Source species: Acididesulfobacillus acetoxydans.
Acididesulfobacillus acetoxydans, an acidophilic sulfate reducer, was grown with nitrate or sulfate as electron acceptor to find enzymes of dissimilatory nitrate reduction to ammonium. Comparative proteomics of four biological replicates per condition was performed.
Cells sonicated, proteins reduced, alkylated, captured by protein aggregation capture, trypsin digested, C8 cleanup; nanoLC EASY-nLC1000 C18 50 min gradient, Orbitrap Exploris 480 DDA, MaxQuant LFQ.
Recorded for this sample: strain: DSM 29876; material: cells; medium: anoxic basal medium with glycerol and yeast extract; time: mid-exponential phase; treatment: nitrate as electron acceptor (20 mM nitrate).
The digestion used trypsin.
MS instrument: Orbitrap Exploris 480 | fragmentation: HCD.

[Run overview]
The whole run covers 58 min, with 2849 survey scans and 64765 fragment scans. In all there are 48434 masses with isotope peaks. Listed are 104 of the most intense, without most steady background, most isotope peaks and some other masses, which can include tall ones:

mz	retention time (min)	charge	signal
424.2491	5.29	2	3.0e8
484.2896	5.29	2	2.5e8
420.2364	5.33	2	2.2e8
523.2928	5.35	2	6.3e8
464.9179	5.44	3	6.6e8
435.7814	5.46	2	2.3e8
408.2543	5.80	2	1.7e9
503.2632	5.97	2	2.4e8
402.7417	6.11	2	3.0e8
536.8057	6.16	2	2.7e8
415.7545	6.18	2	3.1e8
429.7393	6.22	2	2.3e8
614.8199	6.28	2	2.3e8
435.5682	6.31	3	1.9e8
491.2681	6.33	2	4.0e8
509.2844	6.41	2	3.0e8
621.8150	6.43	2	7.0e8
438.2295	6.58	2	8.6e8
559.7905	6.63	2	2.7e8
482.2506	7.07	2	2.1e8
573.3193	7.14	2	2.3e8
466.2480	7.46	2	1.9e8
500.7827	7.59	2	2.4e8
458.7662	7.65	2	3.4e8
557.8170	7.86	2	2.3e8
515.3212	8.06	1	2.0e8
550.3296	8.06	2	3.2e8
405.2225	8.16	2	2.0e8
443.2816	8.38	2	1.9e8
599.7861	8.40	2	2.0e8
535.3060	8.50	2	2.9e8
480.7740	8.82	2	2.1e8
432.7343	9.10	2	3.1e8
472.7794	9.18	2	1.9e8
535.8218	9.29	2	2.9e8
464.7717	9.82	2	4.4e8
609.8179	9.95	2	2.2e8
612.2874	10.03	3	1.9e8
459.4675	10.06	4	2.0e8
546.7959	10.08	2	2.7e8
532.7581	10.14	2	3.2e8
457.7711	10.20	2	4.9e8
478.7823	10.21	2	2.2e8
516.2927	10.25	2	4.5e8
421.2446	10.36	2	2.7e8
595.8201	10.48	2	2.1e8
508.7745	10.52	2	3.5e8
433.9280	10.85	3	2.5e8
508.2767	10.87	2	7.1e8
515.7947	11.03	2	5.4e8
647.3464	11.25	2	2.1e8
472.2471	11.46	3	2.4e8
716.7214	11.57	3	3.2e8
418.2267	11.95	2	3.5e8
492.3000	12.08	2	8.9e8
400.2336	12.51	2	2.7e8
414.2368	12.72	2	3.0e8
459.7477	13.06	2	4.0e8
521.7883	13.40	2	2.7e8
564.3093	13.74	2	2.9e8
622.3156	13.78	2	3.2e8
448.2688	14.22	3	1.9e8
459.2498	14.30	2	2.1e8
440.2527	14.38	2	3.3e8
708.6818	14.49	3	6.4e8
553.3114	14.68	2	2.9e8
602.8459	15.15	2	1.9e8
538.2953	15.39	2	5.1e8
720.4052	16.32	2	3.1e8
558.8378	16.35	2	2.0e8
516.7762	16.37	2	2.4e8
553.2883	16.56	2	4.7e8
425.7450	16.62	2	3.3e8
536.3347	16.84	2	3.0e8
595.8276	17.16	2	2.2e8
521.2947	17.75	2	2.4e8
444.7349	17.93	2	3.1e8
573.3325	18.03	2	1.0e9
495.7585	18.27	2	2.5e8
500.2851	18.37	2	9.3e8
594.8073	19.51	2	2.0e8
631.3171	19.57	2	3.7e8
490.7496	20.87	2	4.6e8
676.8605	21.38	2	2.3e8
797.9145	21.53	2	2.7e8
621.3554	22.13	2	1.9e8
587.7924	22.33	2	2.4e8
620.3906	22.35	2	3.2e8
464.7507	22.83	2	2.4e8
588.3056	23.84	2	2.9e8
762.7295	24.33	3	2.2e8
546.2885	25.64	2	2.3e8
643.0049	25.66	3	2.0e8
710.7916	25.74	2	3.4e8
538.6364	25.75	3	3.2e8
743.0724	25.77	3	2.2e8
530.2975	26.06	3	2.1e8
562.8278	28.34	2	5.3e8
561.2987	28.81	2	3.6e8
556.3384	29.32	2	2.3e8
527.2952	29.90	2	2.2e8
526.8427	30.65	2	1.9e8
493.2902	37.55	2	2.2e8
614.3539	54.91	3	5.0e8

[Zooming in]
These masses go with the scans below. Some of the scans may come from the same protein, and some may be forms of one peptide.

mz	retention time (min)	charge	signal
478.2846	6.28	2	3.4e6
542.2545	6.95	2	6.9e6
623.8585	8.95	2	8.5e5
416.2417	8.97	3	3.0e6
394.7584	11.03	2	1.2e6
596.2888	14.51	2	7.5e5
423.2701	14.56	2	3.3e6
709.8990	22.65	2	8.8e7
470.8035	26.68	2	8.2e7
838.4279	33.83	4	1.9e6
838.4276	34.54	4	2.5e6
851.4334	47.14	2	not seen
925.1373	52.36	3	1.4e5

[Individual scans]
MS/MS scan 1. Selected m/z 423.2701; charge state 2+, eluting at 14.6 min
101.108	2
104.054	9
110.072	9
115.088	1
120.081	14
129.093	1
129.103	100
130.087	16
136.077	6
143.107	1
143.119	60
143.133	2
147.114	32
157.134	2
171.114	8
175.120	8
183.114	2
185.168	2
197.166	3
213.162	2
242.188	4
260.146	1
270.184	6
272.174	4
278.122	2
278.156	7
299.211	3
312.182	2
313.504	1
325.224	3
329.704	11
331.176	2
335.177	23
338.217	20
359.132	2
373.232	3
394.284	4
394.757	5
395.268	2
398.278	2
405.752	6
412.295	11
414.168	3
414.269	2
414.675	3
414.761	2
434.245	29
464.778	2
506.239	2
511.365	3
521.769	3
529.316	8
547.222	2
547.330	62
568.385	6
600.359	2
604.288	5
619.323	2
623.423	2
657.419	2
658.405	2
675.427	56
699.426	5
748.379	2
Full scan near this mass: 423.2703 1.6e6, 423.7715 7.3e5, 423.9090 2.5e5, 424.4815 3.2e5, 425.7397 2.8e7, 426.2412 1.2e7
Marked peaks: y1 = 147.114, y2 = 278.156, y3 = 335.177, y4 = 434.245, y5 = 547.330, y6 = 675.427, y6++ = 338.217, y7++ = 394.757, b2 = 171.114, b3 = 299.211, b4 = 412.295, b5 = 511.365, b6 = 568.385, b7 = 699.426, y1-H2O = 129.103, y1-NH3 = 130.087, y2-H2O = 260.146, y6-NH3 = 658.405, y6-NH3++ = 329.704, b4-H2O = 394.284, b4-NH3 = 395.268, a2 = 143.119, precursor-H2O++ = 414.269, precursor-NH3++ = 414.761, int. LV-CO = 185.168, int. LV = 213.162, int. LK = 242.188, int. LVG = 270.184, int. KLVG = 398.278, imm K = 101.108, imm M = 104.054
Call: GLKLVGMK (0.99)

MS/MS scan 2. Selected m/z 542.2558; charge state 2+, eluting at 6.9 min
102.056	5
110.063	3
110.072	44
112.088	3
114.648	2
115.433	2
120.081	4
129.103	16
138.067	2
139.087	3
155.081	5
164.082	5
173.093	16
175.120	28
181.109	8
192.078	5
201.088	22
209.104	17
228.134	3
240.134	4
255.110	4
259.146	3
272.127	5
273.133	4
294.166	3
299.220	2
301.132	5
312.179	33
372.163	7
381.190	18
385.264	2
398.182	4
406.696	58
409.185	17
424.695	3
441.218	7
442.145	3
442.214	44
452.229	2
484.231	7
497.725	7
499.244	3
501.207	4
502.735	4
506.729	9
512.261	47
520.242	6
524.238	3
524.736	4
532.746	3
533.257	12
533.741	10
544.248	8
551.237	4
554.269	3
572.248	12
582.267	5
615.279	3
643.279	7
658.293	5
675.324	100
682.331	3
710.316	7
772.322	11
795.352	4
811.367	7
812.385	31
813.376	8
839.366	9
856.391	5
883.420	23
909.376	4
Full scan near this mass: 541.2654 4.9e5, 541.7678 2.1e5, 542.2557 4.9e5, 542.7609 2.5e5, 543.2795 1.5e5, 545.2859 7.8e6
Marked peaks: y1 = 175.120, y2 = 312.179, y3 = 441.218, y4 = 512.261, y5 = 675.324, y6 = 812.385, y6++ = 406.696, y7 = 883.420, y7++ = 442.214, y8++ = 506.729, b2 = 201.088, b3 = 272.127, b4 = 409.185, b5 = 572.248, b6 = 643.279, b7 = 772.322, y2-H2O = 294.166, y5-NH3 = 658.293, y6-NH3 = 795.352, y6-NH3++ = 398.182, y8-H2O++ = 497.725, a2 = 173.093, a4 = 381.190, precursor-NH3++ = 533.741, int. AH-CO = 181.109, int. AH = 209.104, int. HY-CO = 273.133, int. HY = 301.132, int. EAHY = 501.207, imm E = 102.056, imm H = 110.072, imm R-NH3 = 112.088
Call: AEAHYAEHR (0.99)

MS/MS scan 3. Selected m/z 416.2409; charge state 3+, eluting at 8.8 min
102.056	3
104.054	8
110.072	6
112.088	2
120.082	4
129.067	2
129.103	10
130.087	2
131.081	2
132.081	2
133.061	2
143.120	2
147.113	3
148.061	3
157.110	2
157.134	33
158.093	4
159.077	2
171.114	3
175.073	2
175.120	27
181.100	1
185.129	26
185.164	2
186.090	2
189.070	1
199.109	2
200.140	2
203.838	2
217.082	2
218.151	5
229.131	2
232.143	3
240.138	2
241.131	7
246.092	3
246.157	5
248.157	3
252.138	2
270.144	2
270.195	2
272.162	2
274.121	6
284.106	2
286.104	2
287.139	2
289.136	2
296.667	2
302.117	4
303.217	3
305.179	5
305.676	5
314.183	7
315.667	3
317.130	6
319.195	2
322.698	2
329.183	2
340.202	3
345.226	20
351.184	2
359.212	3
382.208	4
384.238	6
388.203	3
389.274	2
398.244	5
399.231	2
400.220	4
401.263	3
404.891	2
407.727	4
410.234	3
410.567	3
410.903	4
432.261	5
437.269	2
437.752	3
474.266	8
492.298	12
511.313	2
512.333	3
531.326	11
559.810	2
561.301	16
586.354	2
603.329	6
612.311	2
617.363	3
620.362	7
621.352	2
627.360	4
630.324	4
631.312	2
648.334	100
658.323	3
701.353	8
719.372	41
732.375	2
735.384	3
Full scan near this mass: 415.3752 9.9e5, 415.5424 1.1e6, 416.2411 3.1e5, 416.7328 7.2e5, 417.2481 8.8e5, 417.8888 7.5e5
Marked peaks: y1 = 175.120, y2 = 246.157, y3 = 345.226, y4 = 492.298, y5 = 620.362, y6 = 735.384, b2 = 270.195, b3 = 384.238, b4 = 512.333, b5 = 627.360, b5++ = 314.183, y1-H2O = 157.110, y1-NH3 = 158.093, y2-NH3 = 229.131, y5-NH3 = 603.329, b4-NH3++ = 248.157, b5-H2O++ = 305.179, b5-NH3++ = 305.676, precursor-H2O+++ = 410.234, precursor-NH3+++ = 410.567, imm R-NH3 = 112.088, imm F = 120.082, precursor-NH3+++ isotope = 410.903
Call: RLNKDQFVAR (0.99)

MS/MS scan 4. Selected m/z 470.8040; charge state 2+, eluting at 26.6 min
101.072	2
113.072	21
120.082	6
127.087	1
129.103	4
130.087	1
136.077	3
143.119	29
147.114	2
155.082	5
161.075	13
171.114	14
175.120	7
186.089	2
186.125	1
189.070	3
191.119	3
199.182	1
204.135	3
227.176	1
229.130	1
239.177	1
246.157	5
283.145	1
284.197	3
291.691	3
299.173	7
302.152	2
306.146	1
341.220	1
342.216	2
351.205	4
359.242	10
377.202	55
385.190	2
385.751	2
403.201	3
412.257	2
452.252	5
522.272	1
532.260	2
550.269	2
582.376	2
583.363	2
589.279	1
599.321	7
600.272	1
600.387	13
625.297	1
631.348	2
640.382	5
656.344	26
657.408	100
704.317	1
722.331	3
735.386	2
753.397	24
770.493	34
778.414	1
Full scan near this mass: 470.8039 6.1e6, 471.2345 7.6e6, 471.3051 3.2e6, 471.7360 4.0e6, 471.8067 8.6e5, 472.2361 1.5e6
Marked peaks: y1 = 175.120, y2 = 246.157, y3 = 359.242, y5 = 600.387, y6 = 657.408, y7 = 770.493, y7++ = 385.751, b2 = 171.114, b3 = 284.197, b4 = 341.220, y2-NH3 = 229.130, y3-NH3 = 342.216, y5-NH3 = 583.363, y6-NH3 = 640.382, b5-NH3 = 452.252, a2 = 143.119, int. GQ = 186.089, int. LI-CO = 199.182, int. LI = 227.176, int. IGQ = 299.173, int. LIGQ = 412.257, imm Q = 101.072
Call: GLIGQIIAR (0.99)
Another precursor seems to contribute: GMPGFTFGK (2+, m/z 471.23): y1 = 147.114, b2 = 189.070, y2 = 204.135, y3 = 351.205, y5 = 599.321, y6 = 656.344, y7 = 753.397

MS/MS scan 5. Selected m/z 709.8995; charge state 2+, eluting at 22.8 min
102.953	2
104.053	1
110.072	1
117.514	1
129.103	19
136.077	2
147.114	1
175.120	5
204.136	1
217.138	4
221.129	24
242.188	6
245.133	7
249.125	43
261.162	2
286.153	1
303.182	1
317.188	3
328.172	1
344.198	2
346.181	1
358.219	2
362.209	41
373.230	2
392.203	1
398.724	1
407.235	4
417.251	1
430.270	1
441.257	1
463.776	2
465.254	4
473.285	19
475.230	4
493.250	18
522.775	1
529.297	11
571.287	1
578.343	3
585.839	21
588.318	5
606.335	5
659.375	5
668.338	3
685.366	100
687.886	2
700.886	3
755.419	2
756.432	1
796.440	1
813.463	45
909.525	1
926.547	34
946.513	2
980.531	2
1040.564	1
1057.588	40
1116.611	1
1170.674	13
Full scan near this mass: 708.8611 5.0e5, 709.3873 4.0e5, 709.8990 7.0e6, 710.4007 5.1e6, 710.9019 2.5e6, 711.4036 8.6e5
Marked peaks: y1 = 175.120, y2 = 303.182, y4 = 473.285, y5 = 588.318, y6 = 685.366, y7 = 813.463, y7++ = 407.235, y8 = 926.547, y8++ = 463.776, y9 = 1057.588, y9++ = 529.297, y10 = 1170.674, y10++ = 585.839, y11++ = 659.375, b2 = 249.125, b3 = 362.209, b4 = 493.250, b5 = 606.335, b8 = 946.513, b10 = 1116.611, y2-NH3 = 286.153, y5-NH3 = 571.287, y6-NH3 = 668.338, y7-NH3 = 796.440, y7-NH3++ = 398.724, y8-NH3 = 909.525, y9-NH3 = 1040.564, b3-H2O = 344.198, a2 = 221.129, a4 = 465.254, a5 = 578.343, int. IM-CO = 217.138, int. LK = 242.188, int. IM = 245.133, int. FI = 261.162, int. IML = 358.219, int. MLK = 373.230, int. FIM = 392.203, imm M = 104.053
Call: TFIMLKPDAVQR (0.99)

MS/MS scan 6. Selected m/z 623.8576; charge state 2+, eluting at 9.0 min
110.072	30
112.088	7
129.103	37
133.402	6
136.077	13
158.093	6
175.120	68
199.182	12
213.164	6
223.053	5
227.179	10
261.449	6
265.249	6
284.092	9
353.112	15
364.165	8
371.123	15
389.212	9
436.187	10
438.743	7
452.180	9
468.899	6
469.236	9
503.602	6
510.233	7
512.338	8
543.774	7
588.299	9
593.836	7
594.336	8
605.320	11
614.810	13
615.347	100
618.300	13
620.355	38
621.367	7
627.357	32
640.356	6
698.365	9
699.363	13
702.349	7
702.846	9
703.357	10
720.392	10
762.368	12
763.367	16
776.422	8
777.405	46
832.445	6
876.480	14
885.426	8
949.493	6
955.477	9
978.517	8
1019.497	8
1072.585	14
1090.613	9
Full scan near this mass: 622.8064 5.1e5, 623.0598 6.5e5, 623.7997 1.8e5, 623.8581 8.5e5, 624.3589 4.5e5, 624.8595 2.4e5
Same neutral mass as scan 3, at another charge and at about the same time. The peaks in common include that scan's b4, b5, y1 and y5.
Marked peaks: y1 = 175.120, y5 = 620.355, y9 = 1090.613, b4 = 512.338, b5 = 627.357, b9 = 1072.585, y1-NH3 = 158.093, precursor-NH3++ = 615.347, imm R-NH3 = 112.088
Call: RLNKDQFVAR (0.90)

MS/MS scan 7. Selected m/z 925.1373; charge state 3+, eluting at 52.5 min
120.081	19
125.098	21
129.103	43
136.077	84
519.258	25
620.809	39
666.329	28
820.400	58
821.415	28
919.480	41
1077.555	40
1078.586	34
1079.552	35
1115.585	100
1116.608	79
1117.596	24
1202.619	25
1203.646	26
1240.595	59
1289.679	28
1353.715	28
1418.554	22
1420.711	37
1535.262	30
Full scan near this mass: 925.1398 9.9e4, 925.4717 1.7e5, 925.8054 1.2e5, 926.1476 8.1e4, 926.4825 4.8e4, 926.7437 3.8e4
Marked peaks: y4 = 519.258, y7 = 820.400, y8 = 919.480, y10 = 1115.585, y11 = 1202.619, y12 = 1289.679, y13 = 1420.711, b6 = 666.329, b10 = 1077.555, b11 = 1240.595, b11++ = 620.809, b12 = 1353.715, y1-H2O = 129.103, imm F = 120.081, imm Y = 136.077
Call: GKGFFEPTVNYIMSSPVVAMVWEGK (0.90)

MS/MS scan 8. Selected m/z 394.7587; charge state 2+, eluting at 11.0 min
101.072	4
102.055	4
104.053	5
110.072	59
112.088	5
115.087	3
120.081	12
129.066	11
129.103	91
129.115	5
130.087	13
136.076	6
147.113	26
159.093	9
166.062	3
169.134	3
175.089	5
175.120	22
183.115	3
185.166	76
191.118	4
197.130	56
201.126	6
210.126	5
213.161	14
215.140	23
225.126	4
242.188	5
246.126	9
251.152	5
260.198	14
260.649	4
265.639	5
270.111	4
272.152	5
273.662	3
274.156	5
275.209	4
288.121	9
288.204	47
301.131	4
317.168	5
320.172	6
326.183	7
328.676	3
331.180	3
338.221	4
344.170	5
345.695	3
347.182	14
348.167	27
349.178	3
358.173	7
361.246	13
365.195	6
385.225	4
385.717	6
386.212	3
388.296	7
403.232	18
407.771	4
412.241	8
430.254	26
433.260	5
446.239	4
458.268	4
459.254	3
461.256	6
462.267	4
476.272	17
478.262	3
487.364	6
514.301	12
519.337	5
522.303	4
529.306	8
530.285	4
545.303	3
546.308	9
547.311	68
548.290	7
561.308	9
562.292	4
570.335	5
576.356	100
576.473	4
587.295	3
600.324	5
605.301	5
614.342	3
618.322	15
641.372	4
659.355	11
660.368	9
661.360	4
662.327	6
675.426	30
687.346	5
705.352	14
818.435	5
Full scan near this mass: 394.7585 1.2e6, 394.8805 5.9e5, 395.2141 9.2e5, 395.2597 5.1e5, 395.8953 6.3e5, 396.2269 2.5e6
Marked peaks: y1 = 147.113, y2 = 260.198, y3 = 388.296, y4 = 519.337, y5 = 576.356, y6 = 675.426, y6++ = 338.221, b2 = 213.161, y1-H2O = 129.103, y1-NH3 = 130.087, a2 = 185.166, a3 = 242.188, int. GMK = 317.168, int. GMKL = 430.254, imm M = 104.053
Call: LVGMKLK (0.98)
Another precursor seems to contribute: QVHLSGGTDLR (3+, m/z 394.88): y1 = 175.120, y2 = 288.204, b3 = 365.195, y3 = 403.232, y6 = 618.322, y7 = 705.352, y8 = 818.435

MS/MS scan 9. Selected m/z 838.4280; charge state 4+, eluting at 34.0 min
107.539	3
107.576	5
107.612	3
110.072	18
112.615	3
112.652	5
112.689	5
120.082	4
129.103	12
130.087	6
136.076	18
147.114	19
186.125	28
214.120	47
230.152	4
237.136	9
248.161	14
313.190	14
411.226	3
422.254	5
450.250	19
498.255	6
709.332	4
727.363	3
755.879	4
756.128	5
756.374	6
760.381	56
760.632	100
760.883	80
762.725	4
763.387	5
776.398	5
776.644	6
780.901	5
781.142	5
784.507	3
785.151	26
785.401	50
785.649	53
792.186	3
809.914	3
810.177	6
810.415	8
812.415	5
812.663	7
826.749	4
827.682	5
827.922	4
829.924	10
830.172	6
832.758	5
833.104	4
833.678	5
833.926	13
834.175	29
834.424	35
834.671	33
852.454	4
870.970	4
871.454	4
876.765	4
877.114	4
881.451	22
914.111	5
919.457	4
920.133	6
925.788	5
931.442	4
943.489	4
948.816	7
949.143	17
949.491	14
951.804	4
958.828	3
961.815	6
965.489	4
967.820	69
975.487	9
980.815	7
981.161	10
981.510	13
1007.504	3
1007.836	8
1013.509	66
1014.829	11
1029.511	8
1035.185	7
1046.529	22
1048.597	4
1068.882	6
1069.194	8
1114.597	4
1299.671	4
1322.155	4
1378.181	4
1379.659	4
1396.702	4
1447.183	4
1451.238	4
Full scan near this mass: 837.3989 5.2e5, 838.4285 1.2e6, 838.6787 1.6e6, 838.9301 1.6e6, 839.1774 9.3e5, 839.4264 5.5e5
Marked peaks: y1 = 147.114, y2 = 248.161, y3 = 411.226, y4 = 498.255, y22+++ = 852.454, y23+++ = 881.451, y25+++ = 948.816, y26++ = 1451.238, y26+++ = 967.820, y27+++ = 1013.509, y27++++ = 760.381, y28+++ = 1046.529, y28++++ = 785.151, y29++++ = 809.914, b2 = 214.120, b3 = 313.190, b4 = 450.250, b7 = 709.332, b21+++ = 762.725, b25+++ = 914.111, b26+++ = 951.804, b27+++ = 980.815, b28+++ = 1035.185, b29+++ = 1068.882, y1-H2O = 129.103, y1-NH3 = 130.087, y2-H2O = 230.152, a2 = 186.125, a4 = 422.254, precursor-H2O++++ = 833.926, precursor-NH3++++ = 834.175, imm H = 110.072, imm F = 120.082, imm Y = 136.076, y27++++ isotope = 760.632, y27++++ 2nd isotope = 760.883, y28++++ isotope = 785.401, y28++++ 2nd isotope = 785.649, precursor-NH3++++ isotope = 834.424, precursor-NH3++++ 2nd isotope = 834.671, y25+++ isotope = 949.143
Call: NVVHGSDSPASAEREIGLYFRPEEVLSYTK (0.90)

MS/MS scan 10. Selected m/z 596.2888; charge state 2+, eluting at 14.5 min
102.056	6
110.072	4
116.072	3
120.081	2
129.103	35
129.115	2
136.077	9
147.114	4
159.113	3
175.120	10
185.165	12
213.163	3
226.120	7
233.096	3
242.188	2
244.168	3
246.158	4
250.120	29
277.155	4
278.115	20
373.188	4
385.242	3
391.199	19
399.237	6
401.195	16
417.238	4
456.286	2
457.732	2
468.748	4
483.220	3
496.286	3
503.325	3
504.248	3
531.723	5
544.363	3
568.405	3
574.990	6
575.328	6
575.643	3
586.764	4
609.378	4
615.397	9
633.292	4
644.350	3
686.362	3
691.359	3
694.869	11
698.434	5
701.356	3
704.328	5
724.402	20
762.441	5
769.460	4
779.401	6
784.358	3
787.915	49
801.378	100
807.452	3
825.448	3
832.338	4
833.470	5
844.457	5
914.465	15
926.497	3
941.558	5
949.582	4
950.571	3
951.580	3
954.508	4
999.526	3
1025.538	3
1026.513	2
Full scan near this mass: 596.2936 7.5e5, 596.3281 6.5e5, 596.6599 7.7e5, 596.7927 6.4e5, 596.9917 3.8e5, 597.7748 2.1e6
Marked peaks: y1 = 175.120, y2 = 246.158, y4 = 504.248, y5 = 633.292, y6 = 704.328, y7 = 801.378, y7++ = 401.195, y8 = 914.465, y8++ = 457.732, b2 = 278.115, b3 = 391.199, y7-NH3 = 784.358, b3-H2O = 373.188, a2 = 250.120, int. YL = 277.155, imm E = 102.056, imm R = 129.115, imm Y = 136.077
Call: NYLPAEEEAR (0.99)
Another precursor seems to contribute: RIEPLDTEAM[Oxidation]AQIRK (3+, m/z 596.32): y1 = 147.114, b3 = 399.237, y4 = 544.363, b5 = 609.378, y5 = 615.397, b6 = 724.402, b7 = 825.448, y7 = 833.470, b9 = 1025.538

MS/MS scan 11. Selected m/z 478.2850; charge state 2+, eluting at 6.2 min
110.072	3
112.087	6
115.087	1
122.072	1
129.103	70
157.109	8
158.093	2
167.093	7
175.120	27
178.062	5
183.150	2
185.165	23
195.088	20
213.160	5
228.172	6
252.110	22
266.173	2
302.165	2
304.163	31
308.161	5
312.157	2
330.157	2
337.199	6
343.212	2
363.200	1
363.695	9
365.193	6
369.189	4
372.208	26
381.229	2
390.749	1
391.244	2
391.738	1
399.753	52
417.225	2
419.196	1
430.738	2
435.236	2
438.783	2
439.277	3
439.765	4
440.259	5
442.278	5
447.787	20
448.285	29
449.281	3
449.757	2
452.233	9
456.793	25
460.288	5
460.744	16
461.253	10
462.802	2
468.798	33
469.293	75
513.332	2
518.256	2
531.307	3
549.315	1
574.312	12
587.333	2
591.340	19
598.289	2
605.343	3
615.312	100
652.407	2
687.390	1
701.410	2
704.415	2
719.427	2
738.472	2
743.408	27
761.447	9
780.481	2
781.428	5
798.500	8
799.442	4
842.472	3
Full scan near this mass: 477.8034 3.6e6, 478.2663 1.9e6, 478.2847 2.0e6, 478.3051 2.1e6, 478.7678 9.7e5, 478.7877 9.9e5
Marked peaks: y1 = 175.120, y2 = 304.163, y4 = 518.256, y5 = 615.312, y5++ = 308.161, y6 = 743.408, y6++ = 372.208, y7 = 842.472, b2 = 213.160, b6 = 652.407, y1-H2O = 157.109, y1-NH3 = 158.093, y5-NH3 = 598.289, y6-H2O++ = 363.200, y6-NH3++ = 363.695, a2 = 185.165, int. PVD = 312.157, imm R-NH3 = 112.087
Call: LVKPVDER (0.99)
Another precursor seems to contribute: GHGIPYRR (2+, m/z 478.27): b2 = 195.088, b3 = 252.110, b4 = 365.193, y4 = 591.340, y6 = 761.447

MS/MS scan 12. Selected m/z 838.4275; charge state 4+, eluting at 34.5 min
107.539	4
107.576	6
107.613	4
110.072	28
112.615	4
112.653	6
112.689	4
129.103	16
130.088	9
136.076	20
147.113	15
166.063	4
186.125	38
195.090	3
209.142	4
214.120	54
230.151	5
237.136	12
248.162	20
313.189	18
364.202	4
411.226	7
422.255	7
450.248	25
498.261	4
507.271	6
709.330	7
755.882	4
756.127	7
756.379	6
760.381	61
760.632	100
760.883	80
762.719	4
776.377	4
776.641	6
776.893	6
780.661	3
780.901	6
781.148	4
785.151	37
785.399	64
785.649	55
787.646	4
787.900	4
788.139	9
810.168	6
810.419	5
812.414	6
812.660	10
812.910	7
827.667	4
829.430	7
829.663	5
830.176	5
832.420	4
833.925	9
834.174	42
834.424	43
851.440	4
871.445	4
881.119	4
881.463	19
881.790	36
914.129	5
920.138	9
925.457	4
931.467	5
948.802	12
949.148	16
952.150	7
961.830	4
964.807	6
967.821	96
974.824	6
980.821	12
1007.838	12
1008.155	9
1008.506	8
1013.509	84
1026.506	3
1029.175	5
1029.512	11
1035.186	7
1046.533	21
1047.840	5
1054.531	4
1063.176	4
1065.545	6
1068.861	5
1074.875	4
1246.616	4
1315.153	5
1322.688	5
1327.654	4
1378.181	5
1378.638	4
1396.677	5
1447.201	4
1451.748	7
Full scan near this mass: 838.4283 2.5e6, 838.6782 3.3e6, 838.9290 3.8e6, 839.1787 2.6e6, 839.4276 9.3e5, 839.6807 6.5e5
Same precursor as scan 9. Recurring here: that scan's y4, y23+++, y25+++, y26+++, y27+++, y27++++, y28+++ and y28++++.
Marked peaks: y1 = 147.113, y2 = 248.162, y3 = 411.226, y4 = 498.261, y9 = 1065.545, y14++ = 851.440, y23+++ = 881.463, y25+++ = 948.802, y26+++ = 967.821, y27+++ = 1013.509, y27++++ = 760.381, y28+++ = 1046.533, y28++++ = 785.151, b2 = 214.120, b3 = 313.189, b4 = 450.248, b5 = 507.271, b7 = 709.330, b21+++ = 762.719, b25+++ = 914.129, b27+++ = 980.821, b28+++ = 1035.186, b29+++ = 1068.861, y1-H2O = 129.103, y1-NH3 = 130.088, y2-H2O = 230.151, a2 = 186.125, a4 = 422.255, precursor-H2O++++ = 833.925, precursor-NH3++++ = 834.174, int. HG = 195.090, int. VH-CO = 209.142, int. VH = 237.136, imm H = 110.072, imm Y = 136.076, y27++++ isotope = 760.632, y27++++ 2nd isotope = 760.883, y28++++ isotope = 785.399, y28++++ 2nd isotope = 785.649, precursor-NH3++++ isotope = 834.424, y23+++ isotope = 881.790
Call: NVVHGSDSPASAEREIGLYFRPEEVLSYTK (0.90)

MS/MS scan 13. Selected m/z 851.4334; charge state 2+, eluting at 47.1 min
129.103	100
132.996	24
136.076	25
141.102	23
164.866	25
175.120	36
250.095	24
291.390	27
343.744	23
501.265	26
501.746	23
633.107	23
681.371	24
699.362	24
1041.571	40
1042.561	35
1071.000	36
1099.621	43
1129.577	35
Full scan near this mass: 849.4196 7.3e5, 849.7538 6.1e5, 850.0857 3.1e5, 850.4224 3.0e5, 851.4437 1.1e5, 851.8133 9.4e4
Marked peaks: -
Call: no reliable match

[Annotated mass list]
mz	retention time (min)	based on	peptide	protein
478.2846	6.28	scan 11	LVKPVDER	Phenazine biosynthesis PhzF protein (A0A8S0W8R7)
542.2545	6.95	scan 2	AEAHYAEHR	ndk
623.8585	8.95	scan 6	RLNKDQFVAR	Phenazine biosynthesis PhzF protein (A0A8S0W8R7)
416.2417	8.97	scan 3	RLNKDQFVAR	Phenazine biosynthesis PhzF protein (A0A8S0W8R7)
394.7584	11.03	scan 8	LVGMKLK	ndk
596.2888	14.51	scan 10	NYLPAEEEAR	Phenazine biosynthesis PhzF protein (A0A8S0W8R7)
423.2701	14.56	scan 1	GLKLVGMK	ndk
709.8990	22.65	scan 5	TFIMLKPDAVQR	ndk
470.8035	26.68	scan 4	GLIGQIIAR	ndk
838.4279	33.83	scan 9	NVVHGSDSPASAEREIGLYFRPEEVLSYTK	ndk
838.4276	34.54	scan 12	NVVHGSDSPASAEREIGLYFRPEEVLSYTK	ndk
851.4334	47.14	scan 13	no label	-
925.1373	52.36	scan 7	GKGFFEPTVNYIMSSPVVAMVWEGK	ndk

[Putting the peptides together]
- Scans 1, 2, 4, 5, 7, 8, 9 and 12: 7 peptides of Nucleoside diphosphate kinase (ndk, A0A8S0X3A2). These scans cover residues 4-24, 29-38, 45-78 and 112-141 of its 149 residues.
- Scans 3, 6, 10 and 11: 3 peptides of Phenazine biosynthesis PhzF protein (DEACI_2613, A0A8S0W8R7). These scans cover residues 26-33, 86-95 and 221-230 of its 273 residues.